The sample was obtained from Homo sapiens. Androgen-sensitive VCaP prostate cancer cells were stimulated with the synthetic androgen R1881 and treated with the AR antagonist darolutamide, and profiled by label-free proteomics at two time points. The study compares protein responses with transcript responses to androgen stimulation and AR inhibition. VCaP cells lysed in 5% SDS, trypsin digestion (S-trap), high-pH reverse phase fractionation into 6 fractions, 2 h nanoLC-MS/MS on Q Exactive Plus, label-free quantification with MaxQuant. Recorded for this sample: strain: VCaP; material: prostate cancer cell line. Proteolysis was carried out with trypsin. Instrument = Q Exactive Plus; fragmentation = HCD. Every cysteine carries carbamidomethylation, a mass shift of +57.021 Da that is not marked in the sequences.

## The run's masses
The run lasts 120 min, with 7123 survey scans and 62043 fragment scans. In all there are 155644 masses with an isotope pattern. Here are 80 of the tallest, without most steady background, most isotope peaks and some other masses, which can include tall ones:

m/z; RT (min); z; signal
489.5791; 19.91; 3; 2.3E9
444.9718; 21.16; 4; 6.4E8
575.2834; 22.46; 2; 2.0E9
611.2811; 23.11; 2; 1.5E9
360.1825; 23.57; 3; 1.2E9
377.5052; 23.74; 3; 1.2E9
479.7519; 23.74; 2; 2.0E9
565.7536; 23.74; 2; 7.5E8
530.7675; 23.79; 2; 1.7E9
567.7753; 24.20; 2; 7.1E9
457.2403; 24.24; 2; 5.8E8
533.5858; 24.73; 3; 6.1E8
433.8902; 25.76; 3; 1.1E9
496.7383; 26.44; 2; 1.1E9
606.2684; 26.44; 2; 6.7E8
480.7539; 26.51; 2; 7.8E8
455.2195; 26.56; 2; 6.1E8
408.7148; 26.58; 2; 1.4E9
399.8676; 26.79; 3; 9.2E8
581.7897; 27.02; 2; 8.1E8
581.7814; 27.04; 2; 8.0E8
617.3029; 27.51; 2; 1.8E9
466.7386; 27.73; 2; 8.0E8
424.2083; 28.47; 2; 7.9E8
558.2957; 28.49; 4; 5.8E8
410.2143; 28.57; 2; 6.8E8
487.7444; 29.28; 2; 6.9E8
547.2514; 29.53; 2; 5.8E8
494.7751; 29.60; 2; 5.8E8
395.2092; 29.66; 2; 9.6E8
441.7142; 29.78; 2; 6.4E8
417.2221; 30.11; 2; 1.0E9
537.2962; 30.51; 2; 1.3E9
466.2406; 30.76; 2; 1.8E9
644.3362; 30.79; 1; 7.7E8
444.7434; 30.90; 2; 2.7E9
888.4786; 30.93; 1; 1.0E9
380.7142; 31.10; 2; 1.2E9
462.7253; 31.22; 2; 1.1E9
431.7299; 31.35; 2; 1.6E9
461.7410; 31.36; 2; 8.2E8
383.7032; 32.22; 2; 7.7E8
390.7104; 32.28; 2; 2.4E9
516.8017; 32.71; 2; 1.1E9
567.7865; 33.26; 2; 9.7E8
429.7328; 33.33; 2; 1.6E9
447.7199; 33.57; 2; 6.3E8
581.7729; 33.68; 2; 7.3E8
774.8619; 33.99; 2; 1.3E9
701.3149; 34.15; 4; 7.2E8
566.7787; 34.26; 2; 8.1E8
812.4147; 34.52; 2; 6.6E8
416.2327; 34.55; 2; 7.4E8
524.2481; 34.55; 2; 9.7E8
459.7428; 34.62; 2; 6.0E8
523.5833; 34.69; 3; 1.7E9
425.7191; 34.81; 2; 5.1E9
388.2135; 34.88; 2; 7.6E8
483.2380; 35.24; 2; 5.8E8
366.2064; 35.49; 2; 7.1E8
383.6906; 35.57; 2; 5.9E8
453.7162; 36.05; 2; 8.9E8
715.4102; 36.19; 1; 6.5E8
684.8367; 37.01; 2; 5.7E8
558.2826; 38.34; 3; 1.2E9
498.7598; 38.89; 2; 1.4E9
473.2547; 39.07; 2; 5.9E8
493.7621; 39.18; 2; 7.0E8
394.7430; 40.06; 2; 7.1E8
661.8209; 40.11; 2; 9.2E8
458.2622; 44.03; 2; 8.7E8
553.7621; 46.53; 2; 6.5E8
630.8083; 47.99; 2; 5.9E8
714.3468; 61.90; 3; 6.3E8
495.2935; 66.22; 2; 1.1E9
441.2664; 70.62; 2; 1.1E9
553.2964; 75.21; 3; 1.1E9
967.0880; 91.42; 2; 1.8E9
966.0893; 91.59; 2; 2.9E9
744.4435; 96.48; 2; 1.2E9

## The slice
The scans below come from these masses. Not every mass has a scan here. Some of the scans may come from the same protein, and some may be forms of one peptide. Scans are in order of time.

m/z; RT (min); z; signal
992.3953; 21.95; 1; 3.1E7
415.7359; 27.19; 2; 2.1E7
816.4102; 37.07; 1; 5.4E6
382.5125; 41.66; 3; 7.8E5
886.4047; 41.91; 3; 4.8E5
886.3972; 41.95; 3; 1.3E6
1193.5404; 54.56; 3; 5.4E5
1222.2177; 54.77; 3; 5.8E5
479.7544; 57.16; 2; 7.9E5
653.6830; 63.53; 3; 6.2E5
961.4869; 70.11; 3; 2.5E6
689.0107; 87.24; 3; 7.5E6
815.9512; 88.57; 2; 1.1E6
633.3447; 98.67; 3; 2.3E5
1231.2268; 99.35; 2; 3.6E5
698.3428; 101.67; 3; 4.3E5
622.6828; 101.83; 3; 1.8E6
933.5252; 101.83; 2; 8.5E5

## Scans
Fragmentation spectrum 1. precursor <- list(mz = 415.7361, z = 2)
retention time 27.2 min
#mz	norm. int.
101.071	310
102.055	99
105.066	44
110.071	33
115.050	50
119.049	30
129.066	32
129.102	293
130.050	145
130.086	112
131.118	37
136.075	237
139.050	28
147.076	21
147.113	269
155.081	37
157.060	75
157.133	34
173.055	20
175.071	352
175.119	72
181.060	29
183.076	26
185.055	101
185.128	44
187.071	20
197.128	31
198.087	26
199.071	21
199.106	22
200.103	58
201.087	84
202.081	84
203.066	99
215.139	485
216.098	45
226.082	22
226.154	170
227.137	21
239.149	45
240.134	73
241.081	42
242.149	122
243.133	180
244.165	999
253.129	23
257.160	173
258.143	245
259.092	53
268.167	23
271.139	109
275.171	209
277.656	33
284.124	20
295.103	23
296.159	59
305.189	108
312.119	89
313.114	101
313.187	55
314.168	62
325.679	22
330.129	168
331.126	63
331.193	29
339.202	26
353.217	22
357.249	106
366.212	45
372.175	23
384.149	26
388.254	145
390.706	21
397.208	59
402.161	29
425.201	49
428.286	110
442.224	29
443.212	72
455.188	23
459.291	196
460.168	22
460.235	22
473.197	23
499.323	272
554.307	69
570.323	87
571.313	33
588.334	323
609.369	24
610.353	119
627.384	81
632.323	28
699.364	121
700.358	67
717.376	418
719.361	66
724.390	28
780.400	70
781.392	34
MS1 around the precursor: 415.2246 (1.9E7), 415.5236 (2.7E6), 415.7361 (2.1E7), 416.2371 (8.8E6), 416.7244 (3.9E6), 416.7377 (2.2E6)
Call: IEEALQK (about even); alternatively LEEALQK (about even)
The I/L forms fit the peaks equally well.
Source protein: Intermembrane lipid transfer protein VPS13C (VPS13C, Q709C8) (or a close relative)
Labelled peaks (best match):
- 147.113: y(1)
- 275.171: y(2)
- 388.254: y(3)
- 459.291: y(4)
- 588.334: y(5)
- 717.376: y(6)
- 243.133: b(2)
- 372.175: b(3)
- 443.212: b(4)
- 129.102: y(1)-H2O
- 130.086: y(1)-NH3
- 257.160: y(2)-H2O
- 258.143: y(2)-NH3
- 570.323: y(5)-H2O
- 571.313: y(5)-NH3
- 699.364: y(6)-H2O
- 425.201: b(4)-H2O
- 215.139: a(2)
- 296.159: internal EAL-H2O
- 312.119: internal EEA-H2O
- 313.187: internal ALQ
- 314.168: internal EAL
- 330.129: internal EEA
- 101.071: immonium Q
- 102.055: immonium E

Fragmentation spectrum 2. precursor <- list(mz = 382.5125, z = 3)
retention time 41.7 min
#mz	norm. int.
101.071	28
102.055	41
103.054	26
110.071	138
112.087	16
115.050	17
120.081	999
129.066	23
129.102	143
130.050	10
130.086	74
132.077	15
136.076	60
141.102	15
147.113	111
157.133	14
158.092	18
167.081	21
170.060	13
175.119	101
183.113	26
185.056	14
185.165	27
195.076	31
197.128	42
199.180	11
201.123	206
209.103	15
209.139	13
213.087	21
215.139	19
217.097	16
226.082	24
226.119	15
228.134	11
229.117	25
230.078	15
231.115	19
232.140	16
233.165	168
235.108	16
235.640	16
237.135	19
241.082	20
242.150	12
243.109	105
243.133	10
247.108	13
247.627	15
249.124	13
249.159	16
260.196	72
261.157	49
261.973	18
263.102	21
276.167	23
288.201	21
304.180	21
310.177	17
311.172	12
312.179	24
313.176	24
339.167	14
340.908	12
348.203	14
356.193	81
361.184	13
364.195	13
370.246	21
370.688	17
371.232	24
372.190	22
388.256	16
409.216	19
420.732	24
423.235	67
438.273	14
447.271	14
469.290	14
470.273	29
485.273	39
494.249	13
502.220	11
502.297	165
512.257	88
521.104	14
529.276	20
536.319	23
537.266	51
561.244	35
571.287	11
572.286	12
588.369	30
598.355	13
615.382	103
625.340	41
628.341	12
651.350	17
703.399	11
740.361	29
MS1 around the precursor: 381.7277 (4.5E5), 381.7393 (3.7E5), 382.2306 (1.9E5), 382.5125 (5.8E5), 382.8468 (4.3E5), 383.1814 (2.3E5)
Call: EEFDLEAHR (almost certain)
Source protein: Transcriptional adapter 1 (TADA1, Q96BN2)
Labelled peaks:
- 175.119: y(1)
- 312.179: y(2)
- 512.257: y(4)
- 625.340: y(5)
- 313.176: y(5)^2+
- 740.361: y(6)
- 370.688: y(6)^2+
- 158.092: y(1)-NH3
- 494.249: y(4)-H2O
- 247.627: y(4)-H2O^2+
- 241.082: b(2)-H2O
- 102.055: a(1)
- 110.071: immonium H
- 112.087: immonium R-NH3
- 120.081: immonium F

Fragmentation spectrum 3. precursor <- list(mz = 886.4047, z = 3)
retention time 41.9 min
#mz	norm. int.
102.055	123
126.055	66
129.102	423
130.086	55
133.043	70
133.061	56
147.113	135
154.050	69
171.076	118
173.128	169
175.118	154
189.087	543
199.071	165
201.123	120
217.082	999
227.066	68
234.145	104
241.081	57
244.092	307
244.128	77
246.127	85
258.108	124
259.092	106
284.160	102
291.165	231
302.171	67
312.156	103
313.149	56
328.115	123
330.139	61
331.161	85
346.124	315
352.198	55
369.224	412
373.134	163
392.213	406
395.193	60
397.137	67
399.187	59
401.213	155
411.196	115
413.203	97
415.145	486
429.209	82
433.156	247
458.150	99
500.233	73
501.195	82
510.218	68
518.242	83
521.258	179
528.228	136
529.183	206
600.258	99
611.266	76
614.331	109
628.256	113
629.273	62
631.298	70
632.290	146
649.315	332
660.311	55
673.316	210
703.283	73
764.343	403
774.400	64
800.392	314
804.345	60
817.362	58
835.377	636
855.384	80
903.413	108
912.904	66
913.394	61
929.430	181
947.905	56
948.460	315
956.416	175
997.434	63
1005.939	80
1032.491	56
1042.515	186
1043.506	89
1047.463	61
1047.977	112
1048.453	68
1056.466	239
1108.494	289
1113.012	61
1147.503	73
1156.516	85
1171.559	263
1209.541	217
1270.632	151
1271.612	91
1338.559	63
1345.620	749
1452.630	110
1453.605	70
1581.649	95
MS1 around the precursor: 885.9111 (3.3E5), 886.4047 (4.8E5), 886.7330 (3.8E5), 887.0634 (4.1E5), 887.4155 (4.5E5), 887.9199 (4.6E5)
Call: SEESITVSDKENETCLADQETGSK (highly likely)
Source protein: Zinc finger protein 280D (ZNF280D, Q6N043)
Labelled peaks:
- 147.113: y(1)
- 234.145: y(2)
- 291.165: y(3)
- 392.213: y(4)
- 521.258: y(5)
- 649.315: y(6)
- 764.343: y(7)
- 835.377: y(8)
- 948.460: y(9)
- 1108.494: y(10)
- 1209.541: y(11)
- 1452.630: y(13)
- 1581.649: y(14)
- 855.384: y(15)^2+
- 912.904: y(16)^2+
- 956.416: y(17)^2+
- 1005.939: y(18)^2+
- 1056.466: y(19)^2+
- 1113.012: y(20)^2+
- 1156.516: y(21)^2+
- 217.082: b(2)
- 346.124: b(3)
- 433.156: b(4)
- 129.102: y(1)-H2O
- 130.086: y(1)-NH3
- 631.298: y(6)-H2O
- 632.290: y(6)-NH3
- 817.362: y(8)-H2O
- 947.905: y(17)-NH3^2+
- 997.434: y(18)-NH3^2+
- 1047.463: y(19)-H2O^2+
- 199.071: b(2)-H2O
- 328.115: b(3)-H2O
- 415.145: b(4)-H2O
- 528.228: b(5)-H2O
- 629.273: b(6)-H2O
- 189.087: a(2)
- 173.128: internal SI-CO
- 201.123: internal SI
- 241.081: internal EE-H2O
- 244.092: internal EN
- 244.128: internal DK
- 258.108: internal QE
- 259.092: internal EE
- 284.160: internal SIT-H2O
- 302.171: internal SIT
- 313.149: internal SDK-H2O
- 331.161: internal SDK
- 373.134: internal ENE
- 102.055: immonium E
- 133.043: immonium C(cam)

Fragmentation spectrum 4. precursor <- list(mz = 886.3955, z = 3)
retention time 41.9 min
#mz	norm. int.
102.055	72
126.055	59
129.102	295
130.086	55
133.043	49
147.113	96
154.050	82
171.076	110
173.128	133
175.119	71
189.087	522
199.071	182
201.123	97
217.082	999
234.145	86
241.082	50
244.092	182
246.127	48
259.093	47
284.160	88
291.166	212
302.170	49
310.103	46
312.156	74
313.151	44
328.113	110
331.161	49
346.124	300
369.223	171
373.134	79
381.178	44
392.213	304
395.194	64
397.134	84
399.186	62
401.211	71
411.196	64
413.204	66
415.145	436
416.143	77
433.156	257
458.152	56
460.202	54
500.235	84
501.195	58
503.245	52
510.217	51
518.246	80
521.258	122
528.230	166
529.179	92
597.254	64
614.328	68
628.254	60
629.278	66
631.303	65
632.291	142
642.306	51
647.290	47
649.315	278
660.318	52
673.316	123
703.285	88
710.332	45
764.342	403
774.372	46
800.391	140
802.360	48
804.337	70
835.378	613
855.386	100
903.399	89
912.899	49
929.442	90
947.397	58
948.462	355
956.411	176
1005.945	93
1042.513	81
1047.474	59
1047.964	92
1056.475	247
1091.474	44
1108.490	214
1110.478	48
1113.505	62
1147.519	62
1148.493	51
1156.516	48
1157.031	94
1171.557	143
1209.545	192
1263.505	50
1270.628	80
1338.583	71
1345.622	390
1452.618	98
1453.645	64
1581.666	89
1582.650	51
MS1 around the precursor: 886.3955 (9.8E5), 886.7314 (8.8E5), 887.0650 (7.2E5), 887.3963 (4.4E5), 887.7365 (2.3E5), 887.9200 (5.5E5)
The same precursor as scan 3 and at about the same time. The peaks in common include scan 3's y(11), y(13), y(14), y(15)^2+, y(16)^2+, y(17)^2+, y(18)^2+ and y(19)^2+.
Call: SEESITVSDKENETCLADQETGSK (almost certain)
Source protein: Zinc finger protein 280D (ZNF280D, Q6N043)
Labelled peaks:
- 147.113: y(1)
- 234.145: y(2)
- 291.166: y(3)
- 392.213: y(4)
- 521.258: y(5)
- 649.315: y(6)
- 764.342: y(7)
- 835.378: y(8)
- 948.462: y(9)
- 1108.490: y(10)
- 1209.545: y(11)
- 1338.583: y(12)
- 1452.618: y(13)
- 1581.666: y(14)
- 855.386: y(15)^2+
- 912.899: y(16)^2+
- 956.411: y(17)^2+
- 1005.945: y(18)^2+
- 1056.475: y(19)^2+
- 217.082: b(2)
- 346.124: b(3)
- 433.156: b(4)
- 647.290: b(6)
- 129.102: y(1)-H2O
- 130.086: y(1)-NH3
- 503.245: y(5)-H2O
- 631.303: y(6)-H2O
- 632.291: y(6)-NH3
- 1091.474: y(10)-NH3
- 1047.474: y(19)-H2O^2+
- 1047.964: y(19)-NH3^2+
- 1147.519: y(21)-H2O^2+
- 199.071: b(2)-H2O
- 328.113: b(3)-H2O
- 415.145: b(4)-H2O
- 528.230: b(5)-H2O
- 629.278: b(6)-H2O
- 189.087: a(2)
- 173.128: internal SI-CO
- 201.123: internal SI
- 241.082: internal EE-H2O
- 244.092: internal EN
- 259.093: internal EE
- 284.160: internal SIT-H2O
- 302.170: internal SIT
- 313.151: internal SDK-H2O
- 331.161: internal SDK
- 373.134: internal ENE
- 460.202: internal SDKE
- 102.055: immonium E
- 133.043: immonium C(cam)

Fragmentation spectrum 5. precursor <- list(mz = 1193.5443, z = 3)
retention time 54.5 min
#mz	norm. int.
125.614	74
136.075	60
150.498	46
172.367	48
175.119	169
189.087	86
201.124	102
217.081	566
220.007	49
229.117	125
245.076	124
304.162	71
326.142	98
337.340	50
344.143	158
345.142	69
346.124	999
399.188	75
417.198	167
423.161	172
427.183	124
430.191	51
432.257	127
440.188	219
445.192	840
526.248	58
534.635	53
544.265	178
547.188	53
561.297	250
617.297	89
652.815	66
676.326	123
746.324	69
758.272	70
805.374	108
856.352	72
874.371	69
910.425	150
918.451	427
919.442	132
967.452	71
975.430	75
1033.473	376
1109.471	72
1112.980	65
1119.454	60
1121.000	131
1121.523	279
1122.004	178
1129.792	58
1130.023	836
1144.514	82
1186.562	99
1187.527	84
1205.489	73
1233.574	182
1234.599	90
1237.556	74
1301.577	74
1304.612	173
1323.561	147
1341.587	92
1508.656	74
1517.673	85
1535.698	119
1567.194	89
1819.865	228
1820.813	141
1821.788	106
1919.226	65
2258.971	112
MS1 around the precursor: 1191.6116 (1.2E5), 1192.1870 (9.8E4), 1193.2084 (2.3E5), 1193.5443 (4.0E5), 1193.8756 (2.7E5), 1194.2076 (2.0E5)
Call: TDEVVSDQTDDIPGGNNPSTTEATVDLEDEKER via the M+2 peak (almost certain)
Source protein: Zinc finger protein 280D (ZNF280D, Q6N043)
Labelled peaks:
- 175.119: y(1)
- 304.162: y(2)
- 432.257: y(3)
- 561.297: y(4)
- 676.326: y(5)
- 805.374: y(6)
- 918.451: y(7)
- 1033.473: y(8)
- 1233.574: y(10)
- 617.297: y(10)^2+
- 1304.612: y(11)
- 652.815: y(11)^2+
- 1819.865: y(16)
- 910.425: y(16)^2+
- 967.452: y(17)^2+
- 1130.023: y(21)^2+
- 1186.562: y(22)^2+
- 1301.577: y(24)^2+
- 217.081: b(2)
- 346.124: b(3)
- 445.192: b(4)
- 544.265: b(5)
- 746.324: b(7)
- 874.371: b(8)
- 975.430: b(9)
- 1205.489: b(11)
- 1517.673: y(13)-NH3
- 1121.000: y(21)-H2O^2+
- 1121.523: y(21)-NH3^2+
- 1508.656: y(28)-NH3^2+
- 427.183: b(4)-H2O
- 526.248: b(5)-H2O
- 856.352: b(8)-H2O
- 189.087: a(2)
- 417.198: a(4)
- 201.124: internal TV
- 229.117: internal EV
- 245.076: internal DE
- 344.143: internal DEV
- 345.142: internal DQT
- 430.191: internal VSDQ
- 440.188: internal PGGNN

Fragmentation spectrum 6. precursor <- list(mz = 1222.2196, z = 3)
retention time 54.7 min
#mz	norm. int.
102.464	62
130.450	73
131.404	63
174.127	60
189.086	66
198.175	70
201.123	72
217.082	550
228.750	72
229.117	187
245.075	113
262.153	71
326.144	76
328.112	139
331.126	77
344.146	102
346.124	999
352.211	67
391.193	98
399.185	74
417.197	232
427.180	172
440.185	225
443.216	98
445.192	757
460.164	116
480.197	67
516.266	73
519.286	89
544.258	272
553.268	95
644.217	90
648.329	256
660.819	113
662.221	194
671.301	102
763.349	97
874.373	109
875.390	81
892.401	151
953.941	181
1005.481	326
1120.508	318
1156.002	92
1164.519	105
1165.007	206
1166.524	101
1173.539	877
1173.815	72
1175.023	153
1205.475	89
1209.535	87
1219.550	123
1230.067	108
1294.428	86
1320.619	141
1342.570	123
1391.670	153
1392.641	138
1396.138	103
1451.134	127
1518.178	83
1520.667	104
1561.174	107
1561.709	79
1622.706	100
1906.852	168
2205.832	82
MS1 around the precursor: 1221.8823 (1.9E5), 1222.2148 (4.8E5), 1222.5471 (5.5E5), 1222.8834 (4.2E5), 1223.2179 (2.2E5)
Call: TDEVVSDQTDDIPGGNNPSTTEATVDLEDEKERS via the M+1 peak (almost certain)
Source protein: Zinc finger protein 280D (ZNF280D, Q6N043)
Labelled peaks:
- 262.153: y(2)
- 391.193: y(3)
- 519.286: y(4)
- 648.329: y(5)
- 763.349: y(6)
- 892.401: y(7)
- 1005.481: y(8)
- 1120.508: y(9)
- 1320.619: y(11)
- 660.819: y(11)^2+
- 1391.670: y(12)
- 1906.852: y(17)
- 953.941: y(17)^2+
- 1173.539: y(22)^2+
- 1230.067: y(23)^2+
- 217.082: b(2)
- 346.124: b(3)
- 445.192: b(4)
- 544.258: b(5)
- 874.373: b(8)
- 1205.475: b(11)
- 1164.519: y(22)-H2O^2+
- 1165.007: y(22)-NH3^2+
- 1451.134: y(27)-NH3^2+
- 328.112: b(3)-H2O
- 427.180: b(4)-H2O
- 189.086: a(2)
- 417.197: a(4)
- 516.266: a(5)
- 201.123: internal TV
- 229.117: internal EV
- 245.075: internal DE
- 326.144: internal NNP
- 331.126: internal SDQ
- 344.146: internal DEV
- 440.185: internal PGGNN
- 460.164: internal DQTD

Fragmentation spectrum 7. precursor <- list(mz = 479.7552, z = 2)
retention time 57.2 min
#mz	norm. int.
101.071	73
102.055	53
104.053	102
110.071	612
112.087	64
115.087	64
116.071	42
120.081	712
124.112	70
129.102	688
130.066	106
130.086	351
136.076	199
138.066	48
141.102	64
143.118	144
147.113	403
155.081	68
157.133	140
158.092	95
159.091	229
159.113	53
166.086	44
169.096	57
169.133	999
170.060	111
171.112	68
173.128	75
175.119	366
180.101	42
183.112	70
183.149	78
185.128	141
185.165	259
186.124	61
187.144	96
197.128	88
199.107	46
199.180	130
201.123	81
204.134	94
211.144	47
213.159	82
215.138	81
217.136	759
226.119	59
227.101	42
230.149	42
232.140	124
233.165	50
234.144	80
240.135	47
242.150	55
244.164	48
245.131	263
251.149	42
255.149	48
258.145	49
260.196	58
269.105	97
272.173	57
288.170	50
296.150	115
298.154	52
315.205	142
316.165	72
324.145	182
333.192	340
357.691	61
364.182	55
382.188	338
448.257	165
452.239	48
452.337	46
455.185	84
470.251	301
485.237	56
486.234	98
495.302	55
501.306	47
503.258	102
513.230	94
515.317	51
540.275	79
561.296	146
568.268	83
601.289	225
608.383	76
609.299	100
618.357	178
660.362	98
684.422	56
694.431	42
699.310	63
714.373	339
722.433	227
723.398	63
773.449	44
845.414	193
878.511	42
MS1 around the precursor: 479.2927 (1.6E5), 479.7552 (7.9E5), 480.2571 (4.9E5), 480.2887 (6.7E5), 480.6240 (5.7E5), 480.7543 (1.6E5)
Call: LMIMHWK (almost certain)
Source protein: Transcription elongation factor A protein-like 1 (TCEAL1, Q15170)
Labelled peaks:
- 147.113: y(1)
- 333.192: y(2)
- 470.251: y(3)
- 601.289: y(4)
- 714.373: y(5)
- 357.691: y(5)^2+
- 845.414: y(6)
- 245.131: b(2)
- 129.102: y(1)-H2O
- 130.086: y(1)-NH3
- 316.165: y(2)-NH3
- 452.239: y(3)-H2O
- 217.136: a(2)
- 382.188: internal IMH
- 455.185: internal MHW
- 513.230: internal MIMH
- 568.268: internal IMHW
- 104.053: immonium M
- 110.071: immonium H
- 159.091: immonium W

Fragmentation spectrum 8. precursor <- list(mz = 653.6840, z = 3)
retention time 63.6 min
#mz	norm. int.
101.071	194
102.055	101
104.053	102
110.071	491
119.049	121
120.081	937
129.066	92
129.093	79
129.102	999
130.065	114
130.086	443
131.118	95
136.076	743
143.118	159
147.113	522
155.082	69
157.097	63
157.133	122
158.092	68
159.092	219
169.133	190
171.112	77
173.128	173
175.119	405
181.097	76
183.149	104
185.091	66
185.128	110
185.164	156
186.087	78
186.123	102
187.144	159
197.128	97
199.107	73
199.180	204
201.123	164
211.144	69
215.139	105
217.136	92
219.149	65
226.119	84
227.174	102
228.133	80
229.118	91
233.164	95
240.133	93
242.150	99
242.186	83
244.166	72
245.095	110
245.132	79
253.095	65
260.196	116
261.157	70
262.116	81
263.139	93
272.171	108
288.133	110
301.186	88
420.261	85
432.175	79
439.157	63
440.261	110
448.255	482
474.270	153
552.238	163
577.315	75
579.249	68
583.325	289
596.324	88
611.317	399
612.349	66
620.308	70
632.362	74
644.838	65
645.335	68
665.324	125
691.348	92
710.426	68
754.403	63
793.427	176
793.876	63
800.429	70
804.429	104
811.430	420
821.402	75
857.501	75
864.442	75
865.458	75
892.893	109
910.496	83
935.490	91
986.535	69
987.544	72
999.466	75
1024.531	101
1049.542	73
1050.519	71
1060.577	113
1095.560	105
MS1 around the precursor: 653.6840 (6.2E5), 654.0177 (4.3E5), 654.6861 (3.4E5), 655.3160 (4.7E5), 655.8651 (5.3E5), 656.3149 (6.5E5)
Call: KLTWTYAANVGEHDLLK (almost certain)
Source protein: Intermembrane lipid transfer protein VPS13C (VPS13C, Q709C8)
Labelled peaks:
- 147.113: y(1)
- 260.196: y(2)
- 187.144: y(3)^2+
- 754.403: y(6)
- 811.430: y(7)
- 910.496: y(8)
- 1024.531: y(9)
- 1095.560: y(10)
- 242.186: b(2)
- 793.427: b(6)
- 935.490: b(8)
- 1049.542: b(9)
- 793.876: b(14)^2+
- 129.102: y(1)-H2O
- 130.086: y(1)-NH3
- 612.349: b(5)-H2O
- 439.157: internal GEHD
- 102.055: immonium E
- 110.071: immonium H
- 136.076: immonium Y
- 159.092: immonium W

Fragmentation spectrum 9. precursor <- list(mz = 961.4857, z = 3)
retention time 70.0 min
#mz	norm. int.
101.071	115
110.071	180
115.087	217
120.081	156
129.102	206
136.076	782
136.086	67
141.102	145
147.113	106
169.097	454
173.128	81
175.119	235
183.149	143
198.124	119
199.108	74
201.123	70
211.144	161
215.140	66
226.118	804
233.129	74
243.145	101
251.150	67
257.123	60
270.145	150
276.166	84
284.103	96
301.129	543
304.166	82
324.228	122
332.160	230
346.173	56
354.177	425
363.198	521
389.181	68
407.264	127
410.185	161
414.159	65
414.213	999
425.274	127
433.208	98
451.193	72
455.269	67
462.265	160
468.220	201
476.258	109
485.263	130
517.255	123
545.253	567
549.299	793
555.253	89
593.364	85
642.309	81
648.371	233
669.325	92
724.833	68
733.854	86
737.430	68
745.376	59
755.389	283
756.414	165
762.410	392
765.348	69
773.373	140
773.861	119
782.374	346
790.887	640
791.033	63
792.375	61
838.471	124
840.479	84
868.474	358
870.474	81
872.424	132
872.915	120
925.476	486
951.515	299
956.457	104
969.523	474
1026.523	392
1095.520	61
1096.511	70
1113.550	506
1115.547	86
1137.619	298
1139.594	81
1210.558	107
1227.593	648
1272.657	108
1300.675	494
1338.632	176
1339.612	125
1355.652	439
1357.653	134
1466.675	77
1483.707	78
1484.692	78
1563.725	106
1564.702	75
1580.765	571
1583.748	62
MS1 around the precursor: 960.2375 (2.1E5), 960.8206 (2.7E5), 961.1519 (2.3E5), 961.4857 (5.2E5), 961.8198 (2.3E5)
Call: YHLMPIITPAYPQQNSTYNVSTSTR (highly likely)
Source protein: Poly(A) polymerase gamma (PAPOLG, Q9BWT3)
Labelled peaks:
- 175.119: y(1)
- 276.166: y(2)
- 363.198: y(3)
- 301.129: b(2)
- 414.213: b(3)
- 545.253: b(4)
- 642.309: b(5)
- 755.389: b(6)
- 868.474: b(7)
- 969.523: b(8)
- 485.263: b(8)^2+
- 1137.619: b(10)
- 1300.675: b(11)
- 346.173: y(3)-NH3
- 1339.612: y(12)-H2O
- 951.515: b(8)-H2O
- 476.258: b(8)-H2O^2+
- 517.255: a(4)
- 840.479: a(7)
- 270.145: internal TPA
- 324.228: internal PII
- 332.160: internal PAY
- 354.177: internal PQQ
- 389.181: internal YPQ
- 425.274: internal PIIT
- 433.208: internal TPAY
- 455.269: internal LMPI
- 468.220: internal PQQN
- 555.253: internal PQQNS
- 593.364: internal PIITPA
- 101.071: immonium Q
- 110.071: immonium H
- 136.076: immonium Y

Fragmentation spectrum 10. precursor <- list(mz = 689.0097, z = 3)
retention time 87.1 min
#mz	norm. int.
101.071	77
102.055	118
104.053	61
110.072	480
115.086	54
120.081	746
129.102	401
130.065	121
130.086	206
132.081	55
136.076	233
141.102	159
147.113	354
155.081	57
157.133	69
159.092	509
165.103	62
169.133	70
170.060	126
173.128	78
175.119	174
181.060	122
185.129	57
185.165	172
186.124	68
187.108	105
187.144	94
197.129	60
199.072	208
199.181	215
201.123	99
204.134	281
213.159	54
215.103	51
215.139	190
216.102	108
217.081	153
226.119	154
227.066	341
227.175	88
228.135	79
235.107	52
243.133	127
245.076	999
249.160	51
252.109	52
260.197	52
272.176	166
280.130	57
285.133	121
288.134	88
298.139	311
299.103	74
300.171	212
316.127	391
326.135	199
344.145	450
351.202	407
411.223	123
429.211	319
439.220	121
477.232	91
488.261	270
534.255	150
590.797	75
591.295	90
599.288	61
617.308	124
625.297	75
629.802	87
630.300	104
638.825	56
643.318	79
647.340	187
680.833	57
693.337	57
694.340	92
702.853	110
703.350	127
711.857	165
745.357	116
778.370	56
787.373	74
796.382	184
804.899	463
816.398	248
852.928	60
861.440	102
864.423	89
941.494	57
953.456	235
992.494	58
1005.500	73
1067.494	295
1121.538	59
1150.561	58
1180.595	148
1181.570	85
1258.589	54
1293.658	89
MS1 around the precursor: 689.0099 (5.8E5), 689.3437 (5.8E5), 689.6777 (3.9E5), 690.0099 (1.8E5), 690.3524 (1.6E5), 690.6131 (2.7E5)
Call: EDVIWELLNHAQEHFGK (almost certain)
Source protein: Serotransferrin (TF, Q29443, Bos taurus), a common contaminant
Labelled peaks:
- 147.113: y(1)
- 204.134: y(2)
- 351.202: y(3)
- 488.261: y(4)
- 617.308: y(5)
- 745.357: y(6)
- 816.398: y(7)
- 953.456: y(8)
- 477.232: y(8)^2+
- 1067.494: y(9)
- 534.255: y(9)^2+
- 1180.595: y(10)
- 590.797: y(10)^2+
- 1293.658: y(11)
- 647.340: y(11)^2+
- 711.857: y(12)^2+
- 804.899: y(13)^2+
- 861.440: y(14)^2+
- 245.076: b(2)
- 344.145: b(3)
- 129.102: y(1)-H2O
- 130.086: y(1)-NH3
- 186.124: y(2)-H2O
- 187.108: y(2)-NH3
- 599.288: y(5)-H2O
- 638.825: y(11)-NH3^2+
- 702.853: y(12)-H2O^2+
- 703.350: y(12)-NH3^2+
- 796.382: y(13)-NH3^2+
- 852.928: y(14)-NH3^2+
- 227.066: b(2)-H2O
- 326.135: b(3)-H2O
- 439.220: b(4)-H2O
- 625.297: b(5)-H2O
- 102.055: a(1)
- 217.081: a(2)
- 185.165: internal VI-CO
- 199.181: internal LL-CO
- 213.159: internal VI
- 215.103: internal DV
- 215.139: internal EL-CO
- 227.175: internal LL
- 228.135: internal LN
- 243.133: internal EL
- 252.109: internal NH
- 272.176: internal IW-CO
- 285.133: internal HF
- 288.134: internal WE-CO
- 300.171: internal IW
- 316.127: internal WE
- 429.211: internal IWE
- 101.071: immonium Q
- 110.072: immonium H
- 120.081: immonium F
- 159.092: immonium W
- 591.295: y(10)^2+ iso1

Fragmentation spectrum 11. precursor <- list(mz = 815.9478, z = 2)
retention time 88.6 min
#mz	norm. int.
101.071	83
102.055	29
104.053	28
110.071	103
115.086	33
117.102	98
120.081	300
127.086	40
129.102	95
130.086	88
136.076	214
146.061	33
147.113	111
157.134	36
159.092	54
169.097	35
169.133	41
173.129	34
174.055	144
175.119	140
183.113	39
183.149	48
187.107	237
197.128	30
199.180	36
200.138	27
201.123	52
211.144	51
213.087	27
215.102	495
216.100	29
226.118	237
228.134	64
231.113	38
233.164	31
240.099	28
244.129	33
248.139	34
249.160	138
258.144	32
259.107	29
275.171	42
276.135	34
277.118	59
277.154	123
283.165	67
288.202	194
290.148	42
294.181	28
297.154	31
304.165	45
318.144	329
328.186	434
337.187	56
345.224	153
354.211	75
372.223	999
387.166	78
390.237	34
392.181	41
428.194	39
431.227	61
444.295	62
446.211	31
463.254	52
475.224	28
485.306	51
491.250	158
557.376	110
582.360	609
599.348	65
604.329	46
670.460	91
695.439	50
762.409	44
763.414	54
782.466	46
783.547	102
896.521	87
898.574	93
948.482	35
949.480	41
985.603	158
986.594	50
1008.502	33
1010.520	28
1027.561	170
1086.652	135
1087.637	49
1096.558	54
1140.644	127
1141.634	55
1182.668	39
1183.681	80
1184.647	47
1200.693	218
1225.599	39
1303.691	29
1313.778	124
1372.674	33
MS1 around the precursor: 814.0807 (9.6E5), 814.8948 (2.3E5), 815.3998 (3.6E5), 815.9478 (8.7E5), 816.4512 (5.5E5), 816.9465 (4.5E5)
Call: DVLYLMNSIPLPQK (almost certain)
Source protein: Intermembrane lipid transfer protein VPS13C (VPS13C, Q709C8)
Labelled peaks:
- 147.113: y(1)
- 275.171: y(2)
- 372.223: y(3)
- 485.306: y(4)
- 582.360: y(5)
- 695.439: y(6)
- 896.521: y(8)
- 1027.561: y(9)
- 1140.644: y(10)
- 215.102: b(2)
- 328.186: b(3)
- 491.250: b(4)
- 604.329: b(5)
- 129.102: y(1)-H2O
- 130.086: y(1)-NH3
- 258.144: y(2)-NH3
- 354.211: y(3)-H2O
- 187.107: a(2)
- 463.254: a(4)
- 173.129: internal SI-CO
- 183.113: internal SI-H2O
- 183.149: internal IP-CO
- 201.123: internal SI
- 211.144: internal IP
- 226.118: internal PQ
- 249.160: internal LY-CO
- 277.154: internal LY
- 390.237: internal LYL
- 101.071: immonium Q
- 104.053: immonium M
- 136.076: immonium Y

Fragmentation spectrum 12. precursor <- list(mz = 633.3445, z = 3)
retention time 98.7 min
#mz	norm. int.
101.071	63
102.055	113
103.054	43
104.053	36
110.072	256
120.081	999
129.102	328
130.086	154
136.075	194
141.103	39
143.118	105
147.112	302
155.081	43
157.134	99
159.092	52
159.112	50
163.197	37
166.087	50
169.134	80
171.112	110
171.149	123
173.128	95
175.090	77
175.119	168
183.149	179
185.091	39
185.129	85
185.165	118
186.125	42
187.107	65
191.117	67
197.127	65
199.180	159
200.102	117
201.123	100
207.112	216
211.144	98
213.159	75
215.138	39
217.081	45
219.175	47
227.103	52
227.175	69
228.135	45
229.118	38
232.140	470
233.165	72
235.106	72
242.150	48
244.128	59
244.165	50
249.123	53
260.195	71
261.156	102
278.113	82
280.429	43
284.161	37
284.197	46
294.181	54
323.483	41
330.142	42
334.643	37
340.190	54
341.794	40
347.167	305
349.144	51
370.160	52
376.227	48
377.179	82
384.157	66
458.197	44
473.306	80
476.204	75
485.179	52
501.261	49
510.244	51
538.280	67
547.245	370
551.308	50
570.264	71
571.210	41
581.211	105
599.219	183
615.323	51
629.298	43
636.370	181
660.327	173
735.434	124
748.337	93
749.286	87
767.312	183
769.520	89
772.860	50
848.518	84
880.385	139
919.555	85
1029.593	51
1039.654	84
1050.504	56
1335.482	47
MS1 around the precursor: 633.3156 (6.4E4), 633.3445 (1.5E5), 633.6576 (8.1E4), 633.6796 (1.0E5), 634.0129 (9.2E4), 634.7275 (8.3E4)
Call: EHW[Dioxidation]NPAIVALVYNVLK (highly likely)
Source protein: Serine/threonine-protein phosphatase 2A 56 kDa regulatory subunit epsilon isoform (PPP2R5E, Q16537)
Labelled peaks:
- 147.112: y(1)
- 260.195: y(2)
- 473.306: y(4)
- 636.370: y(5)
- 735.434: y(6)
- 848.518: y(7)
- 919.555: y(8)
- 485.179: b(3)
- 599.219: b(4)
- 767.312: b(6)
- 384.157: b(6)^2+
- 880.385: b(7)
- 1050.504: b(9)
- 129.102: y(1)-H2O
- 130.086: y(1)-NH3
- 581.211: b(4)-H2O
- 749.286: b(6)-H2O
- 102.055: a(1)
- 284.197: internal AIV
- 377.179: internal VYN
- 110.072: immonium H
- 136.075: immonium Y
- 159.092: immonium W

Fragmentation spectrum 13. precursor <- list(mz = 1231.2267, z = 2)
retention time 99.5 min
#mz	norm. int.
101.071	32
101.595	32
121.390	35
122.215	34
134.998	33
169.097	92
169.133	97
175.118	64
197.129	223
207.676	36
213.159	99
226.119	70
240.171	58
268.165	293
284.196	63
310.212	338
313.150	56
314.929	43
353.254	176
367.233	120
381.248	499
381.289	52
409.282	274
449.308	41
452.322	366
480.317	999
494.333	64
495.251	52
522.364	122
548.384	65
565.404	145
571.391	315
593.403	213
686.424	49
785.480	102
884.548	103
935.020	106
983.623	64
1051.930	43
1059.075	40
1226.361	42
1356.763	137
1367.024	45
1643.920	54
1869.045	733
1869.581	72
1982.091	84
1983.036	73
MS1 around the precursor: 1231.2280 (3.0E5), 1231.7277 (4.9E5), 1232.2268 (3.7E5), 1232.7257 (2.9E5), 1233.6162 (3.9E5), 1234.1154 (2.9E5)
Call: APVIVIPQSSISTNAVVVDLGLIR (almost certain)
Source protein: Intermembrane lipid transfer protein VPS13C (VPS13C, Q709C8)
Labelled peaks:
- 175.118: y(1)
- 571.391: y(5)
- 686.424: y(6)
- 785.480: y(7)
- 884.548: y(8)
- 983.623: y(9)
- 1356.763: y(13)
- 1643.920: y(16)
- 1869.045: y(18)
- 935.020: y(18)^2+
- 1982.091: y(19)
- 169.097: b(2)
- 268.165: b(3)
- 381.248: b(4)
- 480.317: b(5)
- 593.403: b(6)
- 240.171: a(3)
- 353.254: a(4)
- 452.322: a(5)
- 565.404: a(6)
- 169.133: internal PV-CO
- 197.129: internal PV
- 213.159: internal VI
- 226.119: internal PQ
- 284.196: internal LGL
- 310.212: internal PVI
- 313.150: internal PQS
- 409.282: internal PVIV
- 522.364: internal PVIVI
- 101.071: immonium Q

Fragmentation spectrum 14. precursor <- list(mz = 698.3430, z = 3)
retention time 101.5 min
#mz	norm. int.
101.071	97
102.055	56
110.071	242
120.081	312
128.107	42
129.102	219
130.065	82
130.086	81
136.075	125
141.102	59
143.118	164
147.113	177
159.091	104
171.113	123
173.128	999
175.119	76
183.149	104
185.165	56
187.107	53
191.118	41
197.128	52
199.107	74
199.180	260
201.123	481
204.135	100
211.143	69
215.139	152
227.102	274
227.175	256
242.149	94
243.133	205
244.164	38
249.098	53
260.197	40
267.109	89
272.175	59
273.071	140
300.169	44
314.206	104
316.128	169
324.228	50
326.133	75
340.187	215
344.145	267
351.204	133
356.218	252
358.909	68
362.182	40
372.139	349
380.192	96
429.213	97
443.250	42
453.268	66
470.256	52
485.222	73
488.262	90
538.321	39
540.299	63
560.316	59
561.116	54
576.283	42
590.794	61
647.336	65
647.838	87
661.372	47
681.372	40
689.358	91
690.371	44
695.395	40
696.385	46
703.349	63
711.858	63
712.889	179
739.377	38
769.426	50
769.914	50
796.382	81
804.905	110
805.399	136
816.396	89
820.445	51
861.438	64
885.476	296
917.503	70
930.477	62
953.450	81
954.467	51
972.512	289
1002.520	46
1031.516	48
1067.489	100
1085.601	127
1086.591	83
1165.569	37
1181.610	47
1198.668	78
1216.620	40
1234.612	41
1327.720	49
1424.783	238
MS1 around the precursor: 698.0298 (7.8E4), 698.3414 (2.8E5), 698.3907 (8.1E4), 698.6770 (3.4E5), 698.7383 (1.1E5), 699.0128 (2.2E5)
Compared with scan 10, this peptide measures about 28.00 Da heavier. Shared peaks include scan 10's y(7), y(8), y(9), y(10)^2+, y(11)^2+, y(12)^2+, y(13)^2+ and y(14)^2+. Moved by the same mass: that scan's b(2) to 273.071, b(3) to 372.139.
Call: [Formyl]-EDVIWELLNHAQEHFGK (highly likely)
Source protein: Serotransferrin (TF, Q29443, Bos taurus), a common contaminant
Labelled peaks:
- 147.113: y(1)
- 204.135: y(2)
- 351.204: y(3)
- 488.262: y(4)
- 816.396: y(7)
- 953.450: y(8)
- 1067.489: y(9)
- 590.794: y(10)^2+
- 647.336: y(11)^2+
- 711.858: y(12)^2+
- 804.905: y(13)^2+
- 861.438: y(14)^2+
- 273.071: b(2)
- 372.139: b(3)
- 485.222: b(4)
- 129.102: y(1)-H2O
- 130.086: y(1)-NH3
- 187.107: y(2)-NH3
- 703.349: y(12)-NH3^2+
- 796.382: y(13)-NH3^2+
- 344.145: a(3)
- 356.218: internal ELL
- 429.213: internal IWE
- 470.256: internal ELLN
- 101.071: immonium Q
- 102.055: immonium E
- 110.071: immonium H
- 120.081: immonium F
- 159.091: immonium W
- 647.838: y(11)^2+ iso1

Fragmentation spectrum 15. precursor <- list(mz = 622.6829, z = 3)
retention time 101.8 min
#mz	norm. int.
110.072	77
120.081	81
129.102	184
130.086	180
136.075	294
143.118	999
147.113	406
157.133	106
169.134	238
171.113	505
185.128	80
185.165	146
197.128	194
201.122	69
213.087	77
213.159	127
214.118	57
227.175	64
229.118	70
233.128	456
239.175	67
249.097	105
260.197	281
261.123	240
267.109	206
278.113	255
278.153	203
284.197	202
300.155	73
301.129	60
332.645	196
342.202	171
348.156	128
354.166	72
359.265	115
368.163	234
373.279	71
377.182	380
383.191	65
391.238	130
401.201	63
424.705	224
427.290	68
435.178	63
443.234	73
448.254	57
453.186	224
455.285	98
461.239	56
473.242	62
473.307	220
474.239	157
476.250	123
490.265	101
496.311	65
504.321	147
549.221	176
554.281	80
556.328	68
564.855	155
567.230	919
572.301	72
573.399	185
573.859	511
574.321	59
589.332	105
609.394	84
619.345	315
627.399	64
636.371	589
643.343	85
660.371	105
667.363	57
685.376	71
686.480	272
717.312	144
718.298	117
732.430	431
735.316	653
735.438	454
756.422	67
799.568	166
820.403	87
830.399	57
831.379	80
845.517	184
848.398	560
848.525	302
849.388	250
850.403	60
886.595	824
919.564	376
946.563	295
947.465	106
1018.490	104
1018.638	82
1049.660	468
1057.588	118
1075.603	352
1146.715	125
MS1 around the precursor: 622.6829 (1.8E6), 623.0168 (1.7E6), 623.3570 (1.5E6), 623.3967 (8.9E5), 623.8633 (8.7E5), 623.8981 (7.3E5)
Relative to scan 12, the neutral mass is about 31.98 Da lighter. Recurring here: scan 12's y(1), y(2), y(4), y(5), y(6), y(7) and y(8). Shifted by that mass, divided by the ion's charge: scan 12's b(3) to 453.186, b(4) to 567.230, b(6) to 735.316, b(6)^2+ to 368.163, b(7) to 848.398.
Call: EHWNPAIVALVYNVLK (almost certain)
Source protein: Serine/threonine-protein phosphatase 2A 56 kDa regulatory subunit epsilon isoform (PPP2R5E, Q16537)
Labelled peaks:
- 147.113: y(1)
- 260.197: y(2)
- 359.265: y(3)
- 473.307: y(4)
- 636.371: y(5)
- 735.438: y(6)
- 848.525: y(7)
- 919.564: y(8)
- 267.109: b(2)
- 453.186: b(3)
- 567.230: b(4)
- 332.645: b(5)^2+
- 735.316: b(6)
- 368.163: b(6)^2+
- 848.398: b(7)
- 424.705: b(7)^2+
- 947.465: b(8)
- 474.239: b(8)^2+
- 129.102: y(1)-H2O
- 130.086: y(1)-NH3
- 619.345: y(5)-NH3
- 249.097: b(2)-H2O
- 435.178: b(3)-H2O
- 549.221: b(4)-H2O
- 717.312: b(6)-H2O
- 718.298: b(6)-NH3
- 830.399: b(7)-H2O
- 831.379: b(7)-NH3
- 284.197: internal AIV
- 377.182: internal VYN
- 476.250: internal VYNV
- 490.265: internal LVYN
- 110.072: immonium H
- 136.075: immonium Y
Another precursor seems to contribute: AVETLLDLIMK, 2+, precursor 623.36. Ions: b(2) 171.113, y(2) 278.153, b(3) 300.155, y(3) 391.238, b(4) 401.201, y(4) 504.321, y(6) 732.430, y(7) 845.517, y(8) 946.563, y(9) 1075.603

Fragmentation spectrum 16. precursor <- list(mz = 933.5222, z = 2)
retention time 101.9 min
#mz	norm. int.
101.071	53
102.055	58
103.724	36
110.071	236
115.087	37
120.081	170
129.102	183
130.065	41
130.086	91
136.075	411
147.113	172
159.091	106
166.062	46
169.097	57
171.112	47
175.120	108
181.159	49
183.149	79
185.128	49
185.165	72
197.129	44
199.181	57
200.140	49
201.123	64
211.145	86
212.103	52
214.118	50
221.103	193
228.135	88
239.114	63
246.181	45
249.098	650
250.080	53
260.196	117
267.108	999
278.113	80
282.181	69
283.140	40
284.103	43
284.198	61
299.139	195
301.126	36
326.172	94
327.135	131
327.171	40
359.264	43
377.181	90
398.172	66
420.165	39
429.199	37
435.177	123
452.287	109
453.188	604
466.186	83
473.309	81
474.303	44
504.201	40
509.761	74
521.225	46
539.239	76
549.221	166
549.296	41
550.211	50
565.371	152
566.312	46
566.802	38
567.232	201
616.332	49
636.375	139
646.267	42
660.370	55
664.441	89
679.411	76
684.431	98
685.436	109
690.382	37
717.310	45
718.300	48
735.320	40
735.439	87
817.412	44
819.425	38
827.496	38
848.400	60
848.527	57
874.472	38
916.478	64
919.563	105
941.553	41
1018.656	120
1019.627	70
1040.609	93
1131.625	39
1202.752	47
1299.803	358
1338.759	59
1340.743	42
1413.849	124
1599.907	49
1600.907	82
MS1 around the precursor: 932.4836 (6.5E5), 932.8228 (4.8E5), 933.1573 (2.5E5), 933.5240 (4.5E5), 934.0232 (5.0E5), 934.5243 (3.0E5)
The same neutral mass as scan 15, at another charge and at about the same time. Shared peaks include that scan's y(1), y(2), y(3), y(4), y(5), y(6), y(7) and y(8).
Call: EHWNPAIVALVYNVLK (almost certain)
Source protein: Serine/threonine-protein phosphatase 2A 56 kDa regulatory subunit epsilon isoform (PPP2R5E, Q16537)
Labelled peaks:
- 147.113: y(1)
- 260.196: y(2)
- 359.264: y(3)
- 473.309: y(4)
- 636.375: y(5)
- 735.439: y(6)
- 848.527: y(7)
- 919.563: y(8)
- 1202.752: y(11)
- 1299.803: y(12)
- 1413.849: y(13)
- 1599.907: y(14)
- 267.108: b(2)
- 453.188: b(3)
- 567.232: b(4)
- 735.320: b(6)
- 848.400: b(7)
- 509.761: b(9)^2+
- 129.102: y(1)-H2O
- 130.086: y(1)-NH3
- 249.098: b(2)-H2O
- 435.177: b(3)-H2O
- 549.221: b(4)-H2O
- 550.211: b(4)-NH3
- 646.267: b(5)-H2O
- 717.310: b(6)-H2O
- 718.300: b(6)-NH3
- 102.055: a(1)
- 239.114: a(2)
- 539.239: a(4)
- 169.097: internal PA
- 171.112: internal VA
- 185.128: internal AI
- 212.103: internal NP
- 214.118: internal NV
- 278.113: internal YN
- 282.181: internal PAI
- 283.140: internal NPA
- 284.198: internal AIV
- 377.181: internal VYN
- 452.287: internal PAIVA
- 565.371: internal PAIVAL
- 110.071: immonium H
- 136.075: immonium Y
- 159.091: immonium W
- 1600.907: y(14) iso1

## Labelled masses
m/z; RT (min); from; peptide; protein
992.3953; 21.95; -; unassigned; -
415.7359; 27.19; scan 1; IEEALQK (I or L uncertain); VPS13C (or a close relative)
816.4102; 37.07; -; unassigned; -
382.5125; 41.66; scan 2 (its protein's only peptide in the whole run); EEFDLEAHR; TADA1 (rests on one peptide)
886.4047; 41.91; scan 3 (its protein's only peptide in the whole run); SEESITVSDKENETCLADQETGSK; ZNF280D (rests on one peptide)
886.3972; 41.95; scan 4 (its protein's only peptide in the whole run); SEESITVSDKENETCLADQETGSK; ZNF280D (rests on one peptide)
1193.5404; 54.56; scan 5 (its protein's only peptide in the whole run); TDEVVSDQTDDIPGGNNPSTTEATVDLEDEKER via the M+2 peak; ZNF280D (rests on one peptide)
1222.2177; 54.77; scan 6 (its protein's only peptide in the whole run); TDEVVSDQTDDIPGGNNPSTTEATVDLEDEKERS via the M+1 peak; ZNF280D (rests on one peptide)
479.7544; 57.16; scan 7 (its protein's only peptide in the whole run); LMIMHWK; TCEAL1 (rests on one peptide)
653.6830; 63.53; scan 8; KLTWTYAANVGEHDLLK; VPS13C
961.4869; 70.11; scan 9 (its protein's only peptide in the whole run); YHLMPIITPAYPQQNSTYNVSTSTR; PAPOLG (rests on one peptide)
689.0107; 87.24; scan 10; EDVIWELLNHAQEHFGK; TF of Bos taurus, a contaminant
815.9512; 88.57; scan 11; DVLYLMNSIPLPQK; VPS13C
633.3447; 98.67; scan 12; EHW[Dioxidation]NPAIVALVYNVLK; PPP2R5E
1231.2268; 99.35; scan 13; APVIVIPQSSISTNAVVVDLGLIR; VPS13C
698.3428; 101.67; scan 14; [Formyl]-EDVIWELLNHAQEHFGK; TF of Bos taurus, a contaminant
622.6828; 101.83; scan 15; EHWNPAIVALVYNVLK; PPP2R5E
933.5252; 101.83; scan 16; EHWNPAIVALVYNVLK; PPP2R5E

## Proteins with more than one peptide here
- Scans 1, 8, 11 and 13: 4 peptides of Intermembrane lipid transfer protein VPS13C (VPS13C, Q709C8). These scans cover residues 118-124, 824-837, 1247-1270 and 3019-3035 of its 3753 residues. 1 of the peptides could also come from a close relative.
- Scans 3, 4, 5 and 6: 3 peptides of Zinc finger protein 280D (ZNF280D, Q6N043). These scans cover residues 799-822 and 946-979 of its 979 residues.